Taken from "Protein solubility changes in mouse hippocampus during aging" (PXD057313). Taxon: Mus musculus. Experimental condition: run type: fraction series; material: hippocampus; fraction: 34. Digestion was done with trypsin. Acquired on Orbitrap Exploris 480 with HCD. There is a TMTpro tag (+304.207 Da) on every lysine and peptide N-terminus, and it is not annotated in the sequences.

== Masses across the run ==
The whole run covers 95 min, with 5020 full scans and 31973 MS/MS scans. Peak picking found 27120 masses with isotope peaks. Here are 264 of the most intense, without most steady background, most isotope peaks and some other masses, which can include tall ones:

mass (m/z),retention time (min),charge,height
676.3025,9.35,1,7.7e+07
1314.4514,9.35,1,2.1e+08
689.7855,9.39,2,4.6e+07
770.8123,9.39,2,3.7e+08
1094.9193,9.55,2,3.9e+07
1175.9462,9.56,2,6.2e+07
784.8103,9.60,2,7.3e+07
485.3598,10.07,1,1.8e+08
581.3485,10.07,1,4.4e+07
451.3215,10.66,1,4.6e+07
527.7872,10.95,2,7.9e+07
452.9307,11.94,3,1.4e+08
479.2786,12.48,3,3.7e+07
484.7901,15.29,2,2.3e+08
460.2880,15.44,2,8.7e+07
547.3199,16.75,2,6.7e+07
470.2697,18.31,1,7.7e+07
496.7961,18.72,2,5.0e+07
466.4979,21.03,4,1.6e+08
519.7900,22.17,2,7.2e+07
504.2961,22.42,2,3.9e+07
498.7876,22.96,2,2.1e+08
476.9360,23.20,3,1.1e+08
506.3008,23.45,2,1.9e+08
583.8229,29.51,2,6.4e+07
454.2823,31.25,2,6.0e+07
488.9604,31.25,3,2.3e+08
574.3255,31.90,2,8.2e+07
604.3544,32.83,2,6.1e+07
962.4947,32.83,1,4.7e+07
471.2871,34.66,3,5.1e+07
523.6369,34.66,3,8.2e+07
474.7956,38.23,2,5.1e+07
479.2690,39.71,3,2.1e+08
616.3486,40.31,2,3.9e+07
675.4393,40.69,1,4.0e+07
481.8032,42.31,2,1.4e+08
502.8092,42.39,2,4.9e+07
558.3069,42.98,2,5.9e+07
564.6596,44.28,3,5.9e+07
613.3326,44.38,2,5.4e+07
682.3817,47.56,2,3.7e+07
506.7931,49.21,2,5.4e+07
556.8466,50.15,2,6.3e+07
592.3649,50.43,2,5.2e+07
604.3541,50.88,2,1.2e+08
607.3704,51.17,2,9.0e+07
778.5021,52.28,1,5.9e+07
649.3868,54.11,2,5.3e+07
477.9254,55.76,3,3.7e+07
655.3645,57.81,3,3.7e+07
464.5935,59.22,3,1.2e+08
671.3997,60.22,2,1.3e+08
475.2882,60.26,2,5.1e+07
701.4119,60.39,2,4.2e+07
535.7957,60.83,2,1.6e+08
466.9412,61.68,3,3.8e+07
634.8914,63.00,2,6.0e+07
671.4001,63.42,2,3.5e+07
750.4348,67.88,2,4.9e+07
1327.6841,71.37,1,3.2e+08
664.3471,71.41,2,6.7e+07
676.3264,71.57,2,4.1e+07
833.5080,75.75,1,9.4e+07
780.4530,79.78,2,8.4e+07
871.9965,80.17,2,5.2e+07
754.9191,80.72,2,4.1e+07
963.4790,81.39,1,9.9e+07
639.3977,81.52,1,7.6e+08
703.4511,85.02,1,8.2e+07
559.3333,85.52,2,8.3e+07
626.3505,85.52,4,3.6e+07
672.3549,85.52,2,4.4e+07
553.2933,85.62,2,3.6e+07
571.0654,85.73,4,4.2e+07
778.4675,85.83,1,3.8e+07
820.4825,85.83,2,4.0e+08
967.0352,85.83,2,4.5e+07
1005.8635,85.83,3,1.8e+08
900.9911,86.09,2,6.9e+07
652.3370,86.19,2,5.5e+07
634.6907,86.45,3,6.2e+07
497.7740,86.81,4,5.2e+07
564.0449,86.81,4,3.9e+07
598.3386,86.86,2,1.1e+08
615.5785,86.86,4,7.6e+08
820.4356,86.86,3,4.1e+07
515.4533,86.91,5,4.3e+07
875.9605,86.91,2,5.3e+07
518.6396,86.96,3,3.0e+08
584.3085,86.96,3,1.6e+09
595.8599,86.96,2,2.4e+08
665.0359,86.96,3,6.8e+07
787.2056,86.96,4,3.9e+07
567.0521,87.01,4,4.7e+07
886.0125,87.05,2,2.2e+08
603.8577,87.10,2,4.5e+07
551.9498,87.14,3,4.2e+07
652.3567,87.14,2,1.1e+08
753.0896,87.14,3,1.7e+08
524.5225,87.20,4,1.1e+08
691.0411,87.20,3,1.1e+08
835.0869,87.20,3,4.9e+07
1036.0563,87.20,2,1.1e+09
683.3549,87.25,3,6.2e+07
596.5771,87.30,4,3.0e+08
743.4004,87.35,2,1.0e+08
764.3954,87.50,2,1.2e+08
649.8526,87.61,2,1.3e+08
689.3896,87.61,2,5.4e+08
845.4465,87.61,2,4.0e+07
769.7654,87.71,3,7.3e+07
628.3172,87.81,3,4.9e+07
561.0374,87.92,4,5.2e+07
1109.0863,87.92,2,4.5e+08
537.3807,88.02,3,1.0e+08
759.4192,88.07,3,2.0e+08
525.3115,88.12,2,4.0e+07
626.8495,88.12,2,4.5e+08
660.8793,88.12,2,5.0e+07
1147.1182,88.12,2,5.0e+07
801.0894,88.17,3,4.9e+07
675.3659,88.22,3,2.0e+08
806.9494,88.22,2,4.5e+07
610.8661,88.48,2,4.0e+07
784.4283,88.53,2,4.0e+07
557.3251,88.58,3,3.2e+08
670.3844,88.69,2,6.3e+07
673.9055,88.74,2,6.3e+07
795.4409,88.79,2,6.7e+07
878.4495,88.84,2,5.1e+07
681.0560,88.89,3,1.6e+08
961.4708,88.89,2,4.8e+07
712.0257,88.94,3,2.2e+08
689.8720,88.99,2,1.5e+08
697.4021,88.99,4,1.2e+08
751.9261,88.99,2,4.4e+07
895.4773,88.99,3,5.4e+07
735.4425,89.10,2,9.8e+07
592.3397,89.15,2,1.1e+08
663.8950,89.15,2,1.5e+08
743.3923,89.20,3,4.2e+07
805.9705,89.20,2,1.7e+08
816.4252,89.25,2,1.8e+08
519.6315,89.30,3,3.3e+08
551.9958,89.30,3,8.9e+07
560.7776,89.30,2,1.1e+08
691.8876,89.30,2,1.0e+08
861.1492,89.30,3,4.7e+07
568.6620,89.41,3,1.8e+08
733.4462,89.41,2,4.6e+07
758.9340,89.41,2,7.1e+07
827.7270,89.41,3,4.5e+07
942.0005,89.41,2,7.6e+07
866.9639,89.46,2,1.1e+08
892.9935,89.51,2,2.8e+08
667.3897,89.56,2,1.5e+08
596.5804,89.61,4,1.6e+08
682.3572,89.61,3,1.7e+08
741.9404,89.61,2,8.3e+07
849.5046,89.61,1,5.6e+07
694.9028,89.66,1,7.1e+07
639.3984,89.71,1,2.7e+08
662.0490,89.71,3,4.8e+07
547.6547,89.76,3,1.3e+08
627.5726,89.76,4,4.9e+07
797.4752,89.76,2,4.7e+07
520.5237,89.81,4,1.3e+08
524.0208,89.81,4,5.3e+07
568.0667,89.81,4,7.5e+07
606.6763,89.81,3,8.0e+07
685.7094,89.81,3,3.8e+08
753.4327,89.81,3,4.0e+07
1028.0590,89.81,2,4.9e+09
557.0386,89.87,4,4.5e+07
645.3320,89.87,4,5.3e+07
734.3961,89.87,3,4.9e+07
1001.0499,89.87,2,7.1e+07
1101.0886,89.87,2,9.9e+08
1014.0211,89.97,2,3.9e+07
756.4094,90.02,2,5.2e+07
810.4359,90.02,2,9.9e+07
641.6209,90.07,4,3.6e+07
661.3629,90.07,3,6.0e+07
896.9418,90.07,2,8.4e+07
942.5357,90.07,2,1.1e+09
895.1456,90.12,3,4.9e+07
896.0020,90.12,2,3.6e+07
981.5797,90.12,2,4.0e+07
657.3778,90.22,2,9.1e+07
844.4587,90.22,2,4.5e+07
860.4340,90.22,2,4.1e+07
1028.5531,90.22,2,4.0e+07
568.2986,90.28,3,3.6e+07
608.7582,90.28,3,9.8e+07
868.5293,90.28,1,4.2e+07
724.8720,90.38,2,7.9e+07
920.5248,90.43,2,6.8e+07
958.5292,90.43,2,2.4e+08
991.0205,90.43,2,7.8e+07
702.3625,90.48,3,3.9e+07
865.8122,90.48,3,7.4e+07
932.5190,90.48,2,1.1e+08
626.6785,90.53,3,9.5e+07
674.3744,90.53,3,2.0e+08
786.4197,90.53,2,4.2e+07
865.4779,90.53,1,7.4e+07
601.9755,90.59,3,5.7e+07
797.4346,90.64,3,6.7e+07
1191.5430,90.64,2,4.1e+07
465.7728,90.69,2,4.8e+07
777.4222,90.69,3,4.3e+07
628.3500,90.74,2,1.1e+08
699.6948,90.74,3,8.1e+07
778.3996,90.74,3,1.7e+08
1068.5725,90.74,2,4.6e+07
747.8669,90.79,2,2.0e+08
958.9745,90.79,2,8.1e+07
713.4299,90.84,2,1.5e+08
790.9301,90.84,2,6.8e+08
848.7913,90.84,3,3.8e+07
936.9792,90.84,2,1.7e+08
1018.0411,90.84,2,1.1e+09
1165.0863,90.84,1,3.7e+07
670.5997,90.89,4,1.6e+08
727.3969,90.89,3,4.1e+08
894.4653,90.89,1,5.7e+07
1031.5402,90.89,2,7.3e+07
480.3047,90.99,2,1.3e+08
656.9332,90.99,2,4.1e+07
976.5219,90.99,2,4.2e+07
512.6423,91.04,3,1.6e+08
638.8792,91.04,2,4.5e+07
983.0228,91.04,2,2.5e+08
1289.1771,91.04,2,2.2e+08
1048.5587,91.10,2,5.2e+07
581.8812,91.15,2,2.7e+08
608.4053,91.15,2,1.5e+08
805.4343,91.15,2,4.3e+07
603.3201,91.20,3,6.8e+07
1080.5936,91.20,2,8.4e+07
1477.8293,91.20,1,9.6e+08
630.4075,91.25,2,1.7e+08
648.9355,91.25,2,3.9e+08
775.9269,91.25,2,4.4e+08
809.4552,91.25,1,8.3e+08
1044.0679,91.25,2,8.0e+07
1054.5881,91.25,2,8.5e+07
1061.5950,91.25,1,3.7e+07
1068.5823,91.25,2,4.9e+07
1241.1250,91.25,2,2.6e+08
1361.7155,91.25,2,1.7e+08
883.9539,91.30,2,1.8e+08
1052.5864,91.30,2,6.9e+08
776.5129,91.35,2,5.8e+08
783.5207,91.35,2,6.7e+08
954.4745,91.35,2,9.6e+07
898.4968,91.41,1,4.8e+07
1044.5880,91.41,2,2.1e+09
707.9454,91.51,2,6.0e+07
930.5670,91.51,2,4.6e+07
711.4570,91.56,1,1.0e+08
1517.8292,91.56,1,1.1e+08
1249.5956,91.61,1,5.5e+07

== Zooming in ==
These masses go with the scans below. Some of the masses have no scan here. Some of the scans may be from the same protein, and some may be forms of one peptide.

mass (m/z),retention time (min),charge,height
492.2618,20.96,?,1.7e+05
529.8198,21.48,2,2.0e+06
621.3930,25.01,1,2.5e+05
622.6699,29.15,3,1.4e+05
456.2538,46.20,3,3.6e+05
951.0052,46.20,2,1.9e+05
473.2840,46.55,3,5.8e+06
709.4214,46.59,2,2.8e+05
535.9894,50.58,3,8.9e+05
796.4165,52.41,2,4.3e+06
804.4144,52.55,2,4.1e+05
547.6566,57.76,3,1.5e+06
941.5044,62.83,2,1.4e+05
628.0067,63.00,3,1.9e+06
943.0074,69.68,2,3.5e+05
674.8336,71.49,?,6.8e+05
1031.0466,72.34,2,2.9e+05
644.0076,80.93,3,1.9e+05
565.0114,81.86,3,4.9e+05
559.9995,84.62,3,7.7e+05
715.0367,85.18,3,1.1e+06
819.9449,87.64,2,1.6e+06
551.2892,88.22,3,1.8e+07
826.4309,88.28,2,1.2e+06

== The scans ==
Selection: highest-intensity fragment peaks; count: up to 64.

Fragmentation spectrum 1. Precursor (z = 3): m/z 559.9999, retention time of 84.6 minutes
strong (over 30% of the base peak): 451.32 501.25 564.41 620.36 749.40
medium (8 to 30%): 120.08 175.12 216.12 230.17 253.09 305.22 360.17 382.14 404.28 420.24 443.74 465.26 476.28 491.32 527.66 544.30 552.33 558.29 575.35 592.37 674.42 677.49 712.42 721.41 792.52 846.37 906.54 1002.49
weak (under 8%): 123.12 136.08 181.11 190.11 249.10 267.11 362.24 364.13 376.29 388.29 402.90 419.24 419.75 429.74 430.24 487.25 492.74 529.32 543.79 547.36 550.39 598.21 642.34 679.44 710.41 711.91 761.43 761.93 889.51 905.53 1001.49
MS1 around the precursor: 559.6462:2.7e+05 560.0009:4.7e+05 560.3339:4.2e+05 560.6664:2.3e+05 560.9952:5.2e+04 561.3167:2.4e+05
Interpretation: VSEEHDILK
Estimated confidence: 90%
Protein: Hematopoietic lineage cell-specific protein (Hcls1, P49710)
Annotated peaks: 249.10: int EH-H2O | 253.09: int HD | 267.11: int EH | 305.22: whole tag | 364.13: int EHD-H2O | 376.29: a1 | 382.14: int EHD | 404.28: b1 | 443.74: b5^2+ | 451.32: y1 | 491.32: b2 | 501.25: b6^2+ | 564.41: y2 | 592.37: a3 | 620.36: b3 | 677.49: y3 | 721.41: a4 | 749.40: b4 | 792.52: y4 | 1001.49: b6

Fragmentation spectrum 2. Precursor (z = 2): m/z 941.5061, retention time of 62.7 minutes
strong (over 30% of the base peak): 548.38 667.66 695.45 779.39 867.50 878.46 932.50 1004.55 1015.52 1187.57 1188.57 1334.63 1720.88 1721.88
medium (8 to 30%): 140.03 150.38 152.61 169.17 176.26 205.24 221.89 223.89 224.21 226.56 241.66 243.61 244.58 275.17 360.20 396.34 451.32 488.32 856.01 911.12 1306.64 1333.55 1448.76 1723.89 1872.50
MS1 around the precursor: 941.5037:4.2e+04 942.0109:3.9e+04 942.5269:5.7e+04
Interpretation: EGSGGSVHGDFPK
Estimated confidence: 99%
Protein: Sorbin and SH3 domain-containing protein 1 (Sorbs1, Q62417)
Annotated peaks: 451.32: y1 | 548.38: y2 | 695.45: y3 | 779.39: b6 | 867.50: y5 | 878.46: b7 | 932.50: parent-H2O^2+ | 1004.55: y6 | 1015.52: b8 | 1187.57: b10 | 1188.57: b10 isotope | 1306.64: a11 | 1334.63: b11 | 1448.76: y12

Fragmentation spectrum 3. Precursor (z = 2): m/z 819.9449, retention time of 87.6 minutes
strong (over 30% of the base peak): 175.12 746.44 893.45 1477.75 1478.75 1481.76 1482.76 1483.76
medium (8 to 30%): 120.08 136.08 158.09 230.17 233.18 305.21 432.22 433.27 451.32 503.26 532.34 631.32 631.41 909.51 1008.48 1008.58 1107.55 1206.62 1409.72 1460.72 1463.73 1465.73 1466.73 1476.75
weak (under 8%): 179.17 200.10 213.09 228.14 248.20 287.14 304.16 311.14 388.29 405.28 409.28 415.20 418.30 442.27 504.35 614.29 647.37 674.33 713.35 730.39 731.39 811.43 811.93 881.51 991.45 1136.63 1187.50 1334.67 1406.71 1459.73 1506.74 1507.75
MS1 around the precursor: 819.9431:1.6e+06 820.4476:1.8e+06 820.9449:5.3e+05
Interpretation: QVVDYVQAQER
Estimated confidence: 99%
Protein: Protein PML (Pml, Q60953)
Annotated peaks: 136.08: immonium Y | 158.09: y1-NH3 | 175.12: y1 | 200.10: int QA | 228.14: int VQ | 287.14: y2-NH3 | 304.16: y2 | 305.21: whole tag | 405.28: a1 | 415.20: y3-NH3 | 432.22: y3 | 433.27: b1 | 503.26: y4 | 504.35: a2 | 532.34: b2 | 614.29: y5-NH3 | 631.32: y5 | 631.41: b3 | 730.39: y6 | 746.44: b4 | 811.43: parent-NH3^2+ | 811.93: parent-NH3^2+ isotope | 881.51: a5 | 893.45: y7 | 909.51: b5 | 991.45: y8-NH3 | 1008.48: y8 | 1008.58: b6 | 1107.55: y9 | 1136.63: b7 | 1206.62: y10

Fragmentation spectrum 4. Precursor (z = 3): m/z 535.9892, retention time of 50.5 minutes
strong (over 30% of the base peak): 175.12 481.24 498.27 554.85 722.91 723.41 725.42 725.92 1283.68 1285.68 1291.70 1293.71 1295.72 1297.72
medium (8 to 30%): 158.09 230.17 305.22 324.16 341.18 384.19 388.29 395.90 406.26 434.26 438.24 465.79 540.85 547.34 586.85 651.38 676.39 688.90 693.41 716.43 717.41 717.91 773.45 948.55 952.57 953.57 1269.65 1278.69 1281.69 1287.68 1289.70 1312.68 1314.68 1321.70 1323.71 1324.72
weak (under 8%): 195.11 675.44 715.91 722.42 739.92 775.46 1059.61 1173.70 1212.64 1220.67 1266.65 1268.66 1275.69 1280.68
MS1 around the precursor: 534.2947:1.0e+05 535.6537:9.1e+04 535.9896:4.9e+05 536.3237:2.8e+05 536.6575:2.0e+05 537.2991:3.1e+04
Interpretation: EIEKPPER
Estimated confidence: 99%
Protein: Zinc finger MYM-type protein 3 (Zmym3, Q9JLM4)
Annotated peaks: 158.09: y1-NH3 | 175.12: y1 | 305.22: whole tag | 324.16: int PPE | 384.19: y3-NH3 | 406.26: a1 | 434.26: b1 | 465.79: y5^2+ | 481.24: y4-NH3 | 498.27: y4 | 547.34: b2 | 554.85: b4^2+ | 586.85: y7^2+ | 675.44: int IEK | 676.39: b3 | 716.43: b7^2+ | 1059.61: y6

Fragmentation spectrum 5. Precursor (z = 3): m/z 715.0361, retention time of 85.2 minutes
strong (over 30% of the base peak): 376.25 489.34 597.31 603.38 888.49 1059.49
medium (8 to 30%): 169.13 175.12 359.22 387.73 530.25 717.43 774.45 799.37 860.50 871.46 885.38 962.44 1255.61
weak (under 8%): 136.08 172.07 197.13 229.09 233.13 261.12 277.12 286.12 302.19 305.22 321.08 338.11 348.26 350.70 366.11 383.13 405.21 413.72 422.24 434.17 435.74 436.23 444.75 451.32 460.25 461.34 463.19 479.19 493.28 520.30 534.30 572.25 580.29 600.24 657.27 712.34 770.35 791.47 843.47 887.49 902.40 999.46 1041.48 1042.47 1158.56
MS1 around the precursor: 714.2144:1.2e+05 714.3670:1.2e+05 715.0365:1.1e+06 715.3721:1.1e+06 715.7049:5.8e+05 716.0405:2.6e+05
Interpretation: AINNGNPVPYSDHGLDR
Estimated confidence: 99%
Protein: Sorbin and SH3 domain-containing protein 1 (Sorbs1, Q62417)
Annotated peaks: 136.08: immonium Y | 169.13: int PV-CO | 172.07: int NG | 175.12: y1 | 197.13: int PV | 229.09: int NN | 233.13: int PY-CO | 261.12: int PY | 286.12: int NNG | 305.22: whole tag | 348.26: a1 | 376.25: b1 | 460.25: y4 | 461.34: a2 | 463.19: int PYSD | 489.34: b2 | 530.25: y9^2+ | 580.29: y5-NH3 | 597.31: y5 | 600.24: int PYSDH | 603.38: b3 | 657.27: int PYSDHG | 712.34: y6 | 717.43: b4 | 774.45: b5 | 799.37: y7 | 860.50: a6 | 871.46: b6-NH3 | 888.49: b6 | 962.44: y8 | 1041.48: y9-H2O | 1042.47: y9-NH3 | 1059.49: y9 | 1158.56: y10 | 1255.61: y11

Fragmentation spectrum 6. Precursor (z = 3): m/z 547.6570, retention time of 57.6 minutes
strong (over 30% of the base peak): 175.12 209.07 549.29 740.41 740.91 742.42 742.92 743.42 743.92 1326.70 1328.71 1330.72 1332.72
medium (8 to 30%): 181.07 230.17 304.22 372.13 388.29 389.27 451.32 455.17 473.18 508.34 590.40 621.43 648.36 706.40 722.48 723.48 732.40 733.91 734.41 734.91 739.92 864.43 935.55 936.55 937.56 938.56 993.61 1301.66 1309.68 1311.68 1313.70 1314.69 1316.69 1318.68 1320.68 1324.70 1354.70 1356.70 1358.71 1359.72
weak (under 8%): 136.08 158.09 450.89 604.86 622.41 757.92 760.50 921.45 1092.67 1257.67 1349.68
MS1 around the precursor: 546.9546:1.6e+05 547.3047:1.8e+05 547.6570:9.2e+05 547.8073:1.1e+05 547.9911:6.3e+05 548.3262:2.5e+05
Interpretation: EDVSEGLKR
Estimated confidence: 90%
Protein: DIS3-like exonuclease 2 (Dis3l2, Q8CI75)
Annotated peaks: 158.09: y1-NH3 | 175.12: y1 | 304.22: y2^2+ | 389.27: y4^2+ | 549.29: b2 | 590.40: y2-NH3 | 648.36: b3 | 760.50: y4-NH3 | 864.43: b5 | 921.45: b6 | 993.61: y6 | 1092.67: y7

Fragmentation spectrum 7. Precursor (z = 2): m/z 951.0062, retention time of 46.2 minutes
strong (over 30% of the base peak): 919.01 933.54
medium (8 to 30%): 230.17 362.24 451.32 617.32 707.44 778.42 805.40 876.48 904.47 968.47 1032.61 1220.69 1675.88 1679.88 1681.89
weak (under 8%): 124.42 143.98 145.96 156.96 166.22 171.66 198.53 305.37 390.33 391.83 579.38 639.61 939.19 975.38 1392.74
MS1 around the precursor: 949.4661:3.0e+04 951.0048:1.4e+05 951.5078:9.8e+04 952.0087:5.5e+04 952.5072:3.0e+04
Interpretation: GM(ox)GDSTVPEQQK
Estimated confidence: 99%
Protein: Carnitine O-acetyltransferase (Crat, P47934)
Annotated peaks: 362.24: b1 | 451.32: y1 | 579.38: y2 | 617.32: b4-CH4SO | 707.44: y3 | 805.40: b6-CH4SO | 904.47: b7-CH4SO | 919.01: parent-CH4SO^2+ | 933.54: y5 | 968.47: b7 | 1032.61: y6 | 1220.69: y8 | 1392.74: y10

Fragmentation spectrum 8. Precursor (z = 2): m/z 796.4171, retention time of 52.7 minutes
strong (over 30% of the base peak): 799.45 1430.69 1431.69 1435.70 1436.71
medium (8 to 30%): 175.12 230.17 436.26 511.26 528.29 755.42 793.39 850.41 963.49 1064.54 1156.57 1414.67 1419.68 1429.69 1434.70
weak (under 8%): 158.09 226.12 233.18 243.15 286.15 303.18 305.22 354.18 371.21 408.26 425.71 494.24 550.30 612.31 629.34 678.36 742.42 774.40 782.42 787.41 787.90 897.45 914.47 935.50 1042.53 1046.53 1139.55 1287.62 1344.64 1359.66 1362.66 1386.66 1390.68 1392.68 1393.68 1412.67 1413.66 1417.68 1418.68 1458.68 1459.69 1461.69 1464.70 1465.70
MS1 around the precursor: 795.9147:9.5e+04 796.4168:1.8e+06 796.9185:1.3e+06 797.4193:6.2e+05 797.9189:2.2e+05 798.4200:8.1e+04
Interpretation: MNQDGLTPQQR
Estimated confidence: 99%
Protein: Hippocalcin-like protein 4 (Hpcal4, Q8BGZ1)
Annotated peaks: 158.09: y1-NH3 | 175.12: y1 | 226.12: int PQ | 286.15: y2-NH3 | 303.18: y2 | 305.22: whole tag | 354.18: int PQQ | 408.26: a1 | 436.26: b1 | 511.26: y4-NH3 | 528.29: y4 | 550.30: b2 | 612.31: y5-NH3 | 629.34: y5 | 678.36: b3 | 742.42: y6 | 782.42: y7-NH3 | 787.41: parent-H2O^2+ | 787.90: parent-NH3^2+ | 793.39: b4 | 799.45: y7 | 850.41: b5 | 897.45: y8-NH3 | 914.47: y8 | 935.50: a6 | 963.49: b6 | 1042.53: y9 | 1046.53: b7-H2O | 1064.54: b7 | 1139.55: y10-NH3 | 1156.57: y10

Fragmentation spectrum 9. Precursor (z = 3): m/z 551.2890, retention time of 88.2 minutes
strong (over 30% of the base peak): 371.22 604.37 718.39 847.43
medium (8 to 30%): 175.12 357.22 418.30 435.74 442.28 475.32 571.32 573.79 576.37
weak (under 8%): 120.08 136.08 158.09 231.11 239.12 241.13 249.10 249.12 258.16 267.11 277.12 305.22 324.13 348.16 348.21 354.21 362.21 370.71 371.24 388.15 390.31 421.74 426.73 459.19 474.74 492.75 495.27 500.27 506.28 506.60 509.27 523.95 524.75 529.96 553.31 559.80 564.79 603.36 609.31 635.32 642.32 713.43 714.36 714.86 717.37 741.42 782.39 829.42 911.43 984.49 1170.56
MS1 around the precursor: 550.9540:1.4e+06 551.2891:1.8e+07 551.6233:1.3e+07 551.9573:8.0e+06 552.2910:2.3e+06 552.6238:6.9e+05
Interpretation: LGEHEFEALM(ox)R
Estimated confidence: 99%
Protein: Beta-adducin (Add2, Q9QYB8)
Annotated peaks: 120.08: immonium F | 158.09: y1-NH3 | 175.12: y1 | 239.12: int EH-CO | 249.10: int EH-H2O | 249.12: int EF-CO | 258.16: y2-CH4SO | 267.11: int EH | 277.12: int EF | 305.22: whole tag | 324.13: int GEH | 348.16: int FEA | 362.21: b4-H2O^2+ | 371.22: b4^2+ | 371.24: y3-CH4SO | 390.31: a1 | 418.30: b1 | 426.73: b5-H2O^2+ | 435.74: b5^2+ | 442.28: y4-CH4SO | 475.32: b2 | 492.75: y8-CH4SO^2+ | 500.27: b6-H2O^2+ | 506.28: y4 | 509.27: b6^2+ | 524.75: y8^2+ | 529.96: parent-CH4SO^3+ | 564.79: b7-H2O^2+ | 571.32: y5-CH4SO | 573.79: b7^2+ | 576.37: a3 | 604.37: b3 | 609.31: b8^2+ | 635.32: y5 | 713.43: a4 | 718.39: y6-CH4SO | 741.42: b4 | 782.39: y6 | 847.43: y7-CH4SO | 911.43: y7 | 984.49: y8-CH4SO | 1170.56: y10-CH4SO

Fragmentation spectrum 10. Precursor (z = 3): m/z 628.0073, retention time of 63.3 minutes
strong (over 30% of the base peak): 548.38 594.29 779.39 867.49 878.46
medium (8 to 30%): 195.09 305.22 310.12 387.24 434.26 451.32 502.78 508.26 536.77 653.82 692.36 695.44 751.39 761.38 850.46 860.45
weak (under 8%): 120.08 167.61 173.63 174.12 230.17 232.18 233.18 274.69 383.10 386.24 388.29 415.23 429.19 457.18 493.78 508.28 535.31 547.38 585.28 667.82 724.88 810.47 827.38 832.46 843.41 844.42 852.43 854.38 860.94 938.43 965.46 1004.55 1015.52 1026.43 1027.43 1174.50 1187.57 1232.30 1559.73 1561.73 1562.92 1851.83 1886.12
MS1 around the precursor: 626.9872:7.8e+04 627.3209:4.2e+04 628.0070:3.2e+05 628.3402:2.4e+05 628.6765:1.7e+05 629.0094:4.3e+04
The same neutral mass as scan 2, in a different charge state. Shared peaks include scan 2's b7, b8, b10, y1, y2, y3, y5 and y6.
Interpretation: EGSGGSVHGDFPK
Estimated confidence: 99%
Protein: Sorbin and SH3 domain-containing protein 1 (Sorbs1, Q62417)
Annotated peaks: 120.08: immonium F | 195.09: int HG | 274.69: y2^2+ | 305.22: whole tag | 310.12: int HGD | 434.26: b1 | 451.32: y1 | 457.18: int HGDF | 493.78: y6-H2O^2+ | 502.78: y6^2+ | 508.26: b8^2+ | 536.77: b9^2+ | 548.38: y2 | 585.28: b10-H2O^2+ | 594.29: b10^2+ | 667.82: b11^2+ | 692.36: b5 | 695.44: y3 | 724.88: y12^2+ | 751.39: a6 | 761.38: b6-H2O | 779.39: b6 | 810.47: y4 | 850.46: y5-NH3 | 860.45: b7-H2O | 867.49: y5 | 878.46: b7 | 1004.55: y6 | 1015.52: b8 | 1187.57: b10

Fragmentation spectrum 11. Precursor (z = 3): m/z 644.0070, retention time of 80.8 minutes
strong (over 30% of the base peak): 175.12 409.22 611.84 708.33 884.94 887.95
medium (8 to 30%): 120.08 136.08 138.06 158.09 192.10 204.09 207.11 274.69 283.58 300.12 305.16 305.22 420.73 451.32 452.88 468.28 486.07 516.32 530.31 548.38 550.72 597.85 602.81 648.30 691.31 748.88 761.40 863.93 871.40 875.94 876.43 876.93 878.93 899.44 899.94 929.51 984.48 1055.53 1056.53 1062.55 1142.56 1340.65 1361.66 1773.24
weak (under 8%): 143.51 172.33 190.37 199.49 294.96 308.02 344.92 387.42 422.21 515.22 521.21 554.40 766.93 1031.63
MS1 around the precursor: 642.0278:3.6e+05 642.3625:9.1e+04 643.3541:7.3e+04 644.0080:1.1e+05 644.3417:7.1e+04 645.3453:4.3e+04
Interpretation: ERPTSAIYPSDSFR
Estimated confidence: 99%
Protein: Rho guanine nucleotide exchange factor 2 (Arhgef2, Q60875)
Annotated peaks: 120.08: immonium F | 136.08: immonium Y | 158.09: y1-NH3 | 175.12: y1 | 300.12: int PSD | 305.16: y2-NH3 | 305.22: whole tag | 409.22: y3 | 530.31: b7^2+ | 611.84: b8^2+ | 691.31: y6-NH3 | 708.33: y6 | 748.88: y13^2+ | 761.40: b11^2+ | 871.40: y7 | 929.51: b6-NH3 | 984.48: y8 | 1055.53: y9 | 1056.53: y9 isotope | 1142.56: y10 | 1340.65: y12

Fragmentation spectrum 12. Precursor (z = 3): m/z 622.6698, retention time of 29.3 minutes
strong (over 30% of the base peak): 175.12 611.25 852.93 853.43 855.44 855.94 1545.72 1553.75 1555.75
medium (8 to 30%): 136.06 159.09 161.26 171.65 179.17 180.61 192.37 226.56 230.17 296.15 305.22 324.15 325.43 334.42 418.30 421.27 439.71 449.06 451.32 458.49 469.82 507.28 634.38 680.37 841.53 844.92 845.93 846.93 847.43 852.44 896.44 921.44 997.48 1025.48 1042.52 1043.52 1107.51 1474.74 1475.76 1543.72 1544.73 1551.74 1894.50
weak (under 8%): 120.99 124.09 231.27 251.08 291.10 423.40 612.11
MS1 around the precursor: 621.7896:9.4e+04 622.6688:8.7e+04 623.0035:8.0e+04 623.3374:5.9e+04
Interpretation: SDTGSSGEAYKR
Estimated confidence: 90%
Protein: Presenilin-associated rhomboid-like protein, mitochondrial (Parl, Q5XJY4)
Annotated peaks: 175.12: y1 | 305.22: whole tag | 421.27: y4^2+ | 507.28: b2 | 680.37: y10^2+ | 841.53: y4 | 896.44: b7 | 997.48: a8 | 1025.48: b8 | 1474.74: y11 | 1475.76: y11 isotope

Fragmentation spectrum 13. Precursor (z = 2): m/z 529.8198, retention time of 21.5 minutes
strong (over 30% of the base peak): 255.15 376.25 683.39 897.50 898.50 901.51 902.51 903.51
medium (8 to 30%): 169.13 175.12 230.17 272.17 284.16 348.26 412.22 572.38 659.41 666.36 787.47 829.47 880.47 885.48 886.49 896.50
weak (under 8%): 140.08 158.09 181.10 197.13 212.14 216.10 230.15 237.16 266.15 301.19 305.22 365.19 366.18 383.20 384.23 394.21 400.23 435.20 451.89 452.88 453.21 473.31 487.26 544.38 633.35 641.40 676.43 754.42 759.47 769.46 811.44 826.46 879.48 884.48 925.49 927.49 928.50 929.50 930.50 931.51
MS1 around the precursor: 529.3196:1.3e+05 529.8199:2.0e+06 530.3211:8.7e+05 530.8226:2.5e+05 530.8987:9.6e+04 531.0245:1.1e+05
Interpretation: APVSQPR
Estimated confidence: 99%
Protein: Ras GTPase-activating protein-binding protein 2 (G3bp2, P97379)
Annotated peaks: 158.09: y1-NH3 | 175.12: y1 | 255.15: y2-NH3 | 266.15: int PVS-H2O | 272.17: y2 | 284.16: int PVS | 305.22: whole tag | 348.26: a1 | 376.25: b1 | 383.20: y3-NH3 | 400.23: y3 | 412.22: int PVSQ | 473.31: b2 | 487.26: y4 | 544.38: a3 | 572.38: b3 | 641.40: b4-H2O | 659.41: b4 | 666.36: y6-NH3 | 683.39: y6 | 759.47: a5 | 769.46: b5-H2O | 787.47: b5

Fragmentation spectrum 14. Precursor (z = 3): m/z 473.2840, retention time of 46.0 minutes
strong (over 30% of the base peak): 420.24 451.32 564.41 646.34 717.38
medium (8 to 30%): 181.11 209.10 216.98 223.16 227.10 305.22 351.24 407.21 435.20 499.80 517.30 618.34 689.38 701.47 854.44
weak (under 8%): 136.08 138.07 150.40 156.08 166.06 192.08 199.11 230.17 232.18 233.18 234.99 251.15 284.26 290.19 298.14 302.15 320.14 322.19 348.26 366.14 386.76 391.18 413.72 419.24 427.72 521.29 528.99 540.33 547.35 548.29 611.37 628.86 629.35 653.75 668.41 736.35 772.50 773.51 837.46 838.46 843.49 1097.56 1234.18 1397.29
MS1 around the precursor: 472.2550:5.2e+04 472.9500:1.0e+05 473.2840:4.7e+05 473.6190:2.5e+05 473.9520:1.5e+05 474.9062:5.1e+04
Interpretation: DPEAHIK
Estimated confidence: 99%
Protein: Misshapen-like kinase 1 (Mink1, Q9JM52)
Annotated peaks: 181.11: int AH-CO | 199.11: int PE-CO | 209.10: int AH | 223.16: int HI-CO | 227.10: int PE | 251.15: int HI | 298.14: int PEA | 305.22: whole tag | 322.19: int AHI | 351.24: y3^2+ | 386.76: y4^2+ | 420.24: b1 | 427.72: b5^2+ | 435.20: int PEAH | 451.32: y1 | 499.80: y6^2+ | 517.30: b2 | 548.29: int PEAHI | 564.41: y2 | 618.34: a3 | 646.34: b3 | 689.38: a4 | 701.47: y3 | 717.38: b4 | 772.50: y4 | 854.44: b5

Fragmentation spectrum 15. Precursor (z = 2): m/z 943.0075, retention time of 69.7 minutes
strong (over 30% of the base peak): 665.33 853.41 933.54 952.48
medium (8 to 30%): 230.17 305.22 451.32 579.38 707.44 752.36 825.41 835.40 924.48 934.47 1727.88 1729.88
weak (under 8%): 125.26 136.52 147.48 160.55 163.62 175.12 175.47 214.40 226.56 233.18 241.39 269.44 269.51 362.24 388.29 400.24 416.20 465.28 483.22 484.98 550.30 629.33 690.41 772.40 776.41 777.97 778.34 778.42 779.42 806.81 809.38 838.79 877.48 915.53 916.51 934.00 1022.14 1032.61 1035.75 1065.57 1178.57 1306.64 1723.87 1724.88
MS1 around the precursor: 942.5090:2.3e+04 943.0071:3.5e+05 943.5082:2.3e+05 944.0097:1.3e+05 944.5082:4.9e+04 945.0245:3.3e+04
Compared with scan 7, the neutral mass is about 16.00 Da lighter. The peaks in common include that scan's b1, y1, y2, y3, y5 and y6. Moved by the same mass: scan 7's b7 to 952.48.
Interpretation: GMGDSTVPEQQK
Estimated confidence: 99%
Protein: Carnitine O-acetyltransferase (Crat, P47934)
Annotated peaks: 305.22: whole tag | 362.24: b1 | 451.32: y1 | 465.28: a2 | 483.22: int PEQQ | 550.30: b3 | 579.38: y2 | 665.33: b4 | 690.41: y3-NH3 | 707.44: y3 | 752.36: b5 | 825.41: a6 | 835.40: b6-H2O | 853.41: b6 | 915.53: y5-H2O | 916.51: y5-NH3 | 924.48: a7 | 933.54: y5 | 934.00: parent-H2O^2+ | 934.47: b7-H2O | 952.48: b7 | 1032.61: y6 | 1178.57: b9 | 1306.64: b10

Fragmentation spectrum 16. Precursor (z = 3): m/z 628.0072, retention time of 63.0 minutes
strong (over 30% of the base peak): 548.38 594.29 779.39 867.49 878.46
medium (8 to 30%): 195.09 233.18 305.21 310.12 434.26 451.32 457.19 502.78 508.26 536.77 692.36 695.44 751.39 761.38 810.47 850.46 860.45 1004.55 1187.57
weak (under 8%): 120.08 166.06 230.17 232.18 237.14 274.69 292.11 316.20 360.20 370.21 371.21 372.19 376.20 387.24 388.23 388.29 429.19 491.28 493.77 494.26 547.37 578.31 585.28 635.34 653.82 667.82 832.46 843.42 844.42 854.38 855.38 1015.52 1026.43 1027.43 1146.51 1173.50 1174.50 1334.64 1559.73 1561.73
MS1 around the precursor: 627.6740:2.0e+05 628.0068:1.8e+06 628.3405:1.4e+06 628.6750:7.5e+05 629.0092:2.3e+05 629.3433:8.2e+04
The same precursor as scan 10 and at about the same time. Recurring here: scan 10's y1, y2, y2^2+, y3, y4, y5, y6 and y6^2+.
Interpretation: EGSGGSVHGDFPK
Estimated confidence: 99%
Protein: Sorbin and SH3 domain-containing protein 1 (Sorbs1, Q62417)
Annotated peaks: 120.08: immonium F | 195.09: int HG | 237.14: int VH | 274.69: y2^2+ | 305.21: whole tag | 310.12: int HGD | 434.26: b1 | 451.32: y1 | 457.19: int HGDF | 491.28: b2 | 493.77: y6-H2O^2+ | 494.26: y6-NH3^2+ | 502.78: y6^2+ | 508.26: b8^2+ | 536.77: b9^2+ | 548.38: y2 | 578.31: b3 | 585.28: b10-H2O^2+ | 594.29: b10^2+ | 635.34: b4 | 667.82: b11^2+ | 692.36: b5 | 695.44: y3 | 751.39: a6 | 761.38: b6-H2O | 779.39: b6 | 810.47: y4 | 850.46: y5-NH3 | 860.45: b7-H2O | 867.49: y5 | 878.46: b7 | 1004.55: y6 | 1015.52: b8 | 1187.57: b10 | 1334.64: b11

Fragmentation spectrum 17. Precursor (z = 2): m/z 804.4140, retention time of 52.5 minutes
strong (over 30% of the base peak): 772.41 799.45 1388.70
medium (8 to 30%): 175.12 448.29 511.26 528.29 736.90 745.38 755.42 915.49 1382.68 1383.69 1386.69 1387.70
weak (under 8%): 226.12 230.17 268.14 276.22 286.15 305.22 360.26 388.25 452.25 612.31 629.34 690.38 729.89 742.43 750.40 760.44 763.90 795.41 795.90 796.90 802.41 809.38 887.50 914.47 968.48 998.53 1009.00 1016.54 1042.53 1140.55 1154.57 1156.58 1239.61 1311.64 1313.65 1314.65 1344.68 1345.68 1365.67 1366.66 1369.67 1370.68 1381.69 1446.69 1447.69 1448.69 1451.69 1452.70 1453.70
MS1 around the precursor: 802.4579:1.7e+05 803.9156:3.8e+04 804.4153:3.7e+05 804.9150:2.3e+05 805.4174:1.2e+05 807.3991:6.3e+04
Against scan 8, the neutral mass is about 15.99 Da heavier. Recurring here: scan 8's y1, y4, y5, y6, y7, y8, y9 and y10. Moved by the same mass: that scan's b1 to 452.25, b4 to 809.38.
Interpretation: M(ox)NQDGLTPQQR
Estimated confidence: 99%
Protein: Hippocalcin-like protein 4 (Hpcal4, Q8BGZ1)
Annotated peaks: 175.12: y1 | 286.15: y2-NH3 | 305.22: whole tag | 452.25: b1 | 511.26: y4-NH3 | 528.29: y4 | 612.31: y5-NH3 | 629.34: y5 | 742.43: y6 | 745.38: b4-CH4SO | 772.41: parent-CH4SO^2+ | 795.41: parent-H2O^2+ | 795.90: parent-NH3^2+ | 799.45: y7 | 802.41: b5-CH4SO | 809.38: b4 | 914.47: y8 | 915.49: b6-CH4SO | 1016.54: b7-CH4SO | 1042.53: y9 | 1156.58: y10

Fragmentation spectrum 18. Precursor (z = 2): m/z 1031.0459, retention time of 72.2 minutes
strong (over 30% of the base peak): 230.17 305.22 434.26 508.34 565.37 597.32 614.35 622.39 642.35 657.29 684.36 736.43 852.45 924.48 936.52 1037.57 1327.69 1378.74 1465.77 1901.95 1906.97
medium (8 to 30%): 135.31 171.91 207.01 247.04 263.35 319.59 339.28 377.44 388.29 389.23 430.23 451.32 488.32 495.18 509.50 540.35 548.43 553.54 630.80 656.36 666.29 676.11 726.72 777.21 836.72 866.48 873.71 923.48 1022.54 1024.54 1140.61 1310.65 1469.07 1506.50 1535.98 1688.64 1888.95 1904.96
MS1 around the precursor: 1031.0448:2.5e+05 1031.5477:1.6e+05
Interpretation: EYSPAATTAENGGGK
Estimated confidence: 99%
Protein: Sodium/potassium-transporting ATPase subunit alpha-2 (Atp1a2, Q6PIE5)
Annotated peaks: 305.22: whole tag | 434.26: b1 | 451.32: y1 | 508.34: y2 | 565.37: y3 | 597.32: b2 | 622.39: y4 | 656.36: a3 | 684.36: b3 | 736.43: y5 | 852.45: b5 | 923.48: b6 | 936.52: y7 | 1022.54: parent-NH3^2+ | 1024.54: b7 | 1037.57: y8

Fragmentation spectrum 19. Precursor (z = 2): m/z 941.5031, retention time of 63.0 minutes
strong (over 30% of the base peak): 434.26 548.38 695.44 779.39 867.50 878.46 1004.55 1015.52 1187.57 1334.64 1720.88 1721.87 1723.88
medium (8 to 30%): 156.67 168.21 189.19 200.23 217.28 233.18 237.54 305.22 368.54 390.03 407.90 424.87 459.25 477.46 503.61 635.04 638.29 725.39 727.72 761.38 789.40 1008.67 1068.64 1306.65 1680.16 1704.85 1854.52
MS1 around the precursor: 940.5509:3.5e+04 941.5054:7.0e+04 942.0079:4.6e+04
Same precursor as scan 2 and at about the same time. The peaks in common include that scan's b7, b8, b10, b11, y2, y3, y5 and y6.
Interpretation: EGSGGSVHGDFPK
Estimated confidence: 99%
Protein: Sorbin and SH3 domain-containing protein 1 (Sorbs1, Q62417)
Annotated peaks: 305.22: whole tag | 434.26: b1 | 548.38: y2 | 695.44: y3 | 761.38: b6-H2O | 779.39: b6 | 867.50: y5 | 878.46: b7 | 1004.55: y6 | 1015.52: b8 | 1187.57: b10 | 1306.65: a11 | 1334.64: b11

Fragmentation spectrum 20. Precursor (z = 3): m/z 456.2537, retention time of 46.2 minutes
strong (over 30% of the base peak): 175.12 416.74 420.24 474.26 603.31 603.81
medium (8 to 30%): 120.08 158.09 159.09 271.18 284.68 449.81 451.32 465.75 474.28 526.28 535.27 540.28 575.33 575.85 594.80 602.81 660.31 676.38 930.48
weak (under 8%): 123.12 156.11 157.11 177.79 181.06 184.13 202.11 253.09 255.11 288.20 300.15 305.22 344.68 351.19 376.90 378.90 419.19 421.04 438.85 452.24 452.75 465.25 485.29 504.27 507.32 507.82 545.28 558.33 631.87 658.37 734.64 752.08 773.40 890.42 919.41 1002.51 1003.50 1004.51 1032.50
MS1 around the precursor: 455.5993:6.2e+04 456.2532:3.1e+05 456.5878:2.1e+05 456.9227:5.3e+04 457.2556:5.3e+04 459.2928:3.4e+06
Interpretation: DDRTTWIR
Estimated confidence: 99%
Protein: Rho guanine nucleotide exchange factor 2 (Arhgef2, Q60875)
Annotated peaks: 157.11: y1-H2O | 158.09: y1-NH3 | 159.09: immonium W | 175.12: y1 | 271.18: y2-NH3 | 288.20: y2 | 305.22: whole tag | 416.74: y6^2+ | 420.24: b1 | 465.25: y7-H2O^2+ | 465.75: y7-NH3^2+ | 474.26: y7^2+ | 474.28: y3 | 535.27: b2 | 540.28: b6^2+ | 545.28: int RTTW | 575.33: y4 | 658.37: y5-H2O | 676.38: y5 | 930.48: y7-NH3

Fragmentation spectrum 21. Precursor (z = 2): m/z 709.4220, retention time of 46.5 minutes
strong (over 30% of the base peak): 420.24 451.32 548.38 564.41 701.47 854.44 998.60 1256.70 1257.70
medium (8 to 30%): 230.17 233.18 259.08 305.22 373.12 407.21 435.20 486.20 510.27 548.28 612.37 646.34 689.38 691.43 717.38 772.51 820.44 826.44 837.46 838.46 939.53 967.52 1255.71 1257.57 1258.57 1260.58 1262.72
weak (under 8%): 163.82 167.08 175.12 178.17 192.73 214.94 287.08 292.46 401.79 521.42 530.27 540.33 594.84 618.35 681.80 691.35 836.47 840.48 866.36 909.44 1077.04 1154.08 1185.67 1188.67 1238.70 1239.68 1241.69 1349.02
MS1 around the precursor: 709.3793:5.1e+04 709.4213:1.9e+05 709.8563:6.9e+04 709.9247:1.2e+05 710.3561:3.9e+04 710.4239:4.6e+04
The same neutral mass as scan 14, at another charge. Recurring here: scan 14's b1, b3, b4, b5, y1, y2, y3 and y4.
Interpretation: DPEAHIK
Estimated confidence: 98%
Protein: Misshapen-like kinase 1 (Mink1, Q9JM52)
Annotated peaks: 305.22: whole tag | 420.24: b1 | 435.20: int PEAH | 451.32: y1 | 548.28: int PEAHI | 564.41: y2 | 618.35: a3 | 646.34: b3 | 689.38: a4 | 701.47: y3 | 717.38: b4 | 772.51: y4 | 826.44: a5 | 854.44: b5 | 939.53: a6 | 967.52: b6 | 998.60: y6

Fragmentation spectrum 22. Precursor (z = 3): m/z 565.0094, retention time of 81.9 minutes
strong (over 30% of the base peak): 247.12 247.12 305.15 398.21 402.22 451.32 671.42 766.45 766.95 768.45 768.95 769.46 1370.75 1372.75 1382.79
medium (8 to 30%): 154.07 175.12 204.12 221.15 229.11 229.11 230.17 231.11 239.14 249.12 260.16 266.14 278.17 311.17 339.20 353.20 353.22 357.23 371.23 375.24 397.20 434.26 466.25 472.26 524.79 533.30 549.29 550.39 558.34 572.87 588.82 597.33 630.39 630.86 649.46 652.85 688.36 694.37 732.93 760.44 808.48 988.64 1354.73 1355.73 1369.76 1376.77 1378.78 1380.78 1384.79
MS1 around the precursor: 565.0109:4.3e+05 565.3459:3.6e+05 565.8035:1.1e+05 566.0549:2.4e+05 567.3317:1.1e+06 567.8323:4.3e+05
Interpretation: EDRPELVVK
Estimated confidence: 90%
Protein: Protein SCAI (Scai, Q8C8N2)
Annotated peaks: 353.20: b3^2+ | 434.26: b1 | 451.32: y1 | 466.25: b5^2+ | 549.29: b2 | 550.39: y2 | 572.87: y7^2+ | 630.39: y8^2+ | 649.46: y3 | 688.36: b3-NH3 | 988.64: y6

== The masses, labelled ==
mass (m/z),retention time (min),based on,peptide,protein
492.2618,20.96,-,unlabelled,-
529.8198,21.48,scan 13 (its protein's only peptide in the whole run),APVSQPR,G3bp2 (rests on one peptide)
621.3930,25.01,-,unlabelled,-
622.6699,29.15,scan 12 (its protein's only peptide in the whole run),SDTGSSGEAYKR,Parl (rests on one peptide)
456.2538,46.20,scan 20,DDRTTWIR,Arhgef2
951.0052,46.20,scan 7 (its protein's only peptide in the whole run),GM(ox)GDSTVPEQQK,Crat (rests on one peptide)
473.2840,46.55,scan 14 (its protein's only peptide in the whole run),DPEAHIK,Mink1 (rests on one peptide)
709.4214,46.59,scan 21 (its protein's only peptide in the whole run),DPEAHIK,Mink1 (rests on one peptide)
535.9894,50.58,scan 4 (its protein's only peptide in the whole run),EIEKPPER,Zmym3 (rests on one peptide)
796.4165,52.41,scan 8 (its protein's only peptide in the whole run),MNQDGLTPQQR,Hpcal4 (rests on one peptide)
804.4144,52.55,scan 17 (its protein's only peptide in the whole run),M(ox)NQDGLTPQQR,Hpcal4 (rests on one peptide)
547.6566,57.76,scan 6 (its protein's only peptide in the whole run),EDVSEGLKR,Dis3l2 (rests on one peptide)
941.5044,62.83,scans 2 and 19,EGSGGSVHGDFPK,Sorbs1
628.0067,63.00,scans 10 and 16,EGSGGSVHGDFPK,Sorbs1
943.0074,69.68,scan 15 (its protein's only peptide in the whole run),GMGDSTVPEQQK,Crat (rests on one peptide)
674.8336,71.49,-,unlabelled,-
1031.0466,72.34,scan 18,EYSPAATTAENGGGK,Atp1a2
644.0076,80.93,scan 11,ERPTSAIYPSDSFR,Arhgef2
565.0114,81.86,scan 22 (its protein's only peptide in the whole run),EDRPELVVK,Scai (rests on one peptide)
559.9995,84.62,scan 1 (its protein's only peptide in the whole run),VSEEHDILK,Hcls1 (rests on one peptide)
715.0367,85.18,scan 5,AINNGNPVPYSDHGLDR,Sorbs1
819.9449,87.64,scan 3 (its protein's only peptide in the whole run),QVVDYVQAQER,Pml (rests on one peptide)
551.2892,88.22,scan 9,LGEHEFEALM(ox)R,Add2
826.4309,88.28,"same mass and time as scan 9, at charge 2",LGEHEFEALM(ox)R,Add2

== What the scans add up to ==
- Scans 2, 5, 10, 16 and 19: 2 peptides of Sorbin and SH3 domain-containing protein 1 (Sorbs1, Q62417). These scans cover residues 789-801 and 936-952 of its 1290 residues.
- Scans 11 and 20: 2 peptides of Rho guanine nucleotide exchange factor 2 (Arhgef2, Q60875). These scans cover residues 118-131 and 558-565 of its 985 residues.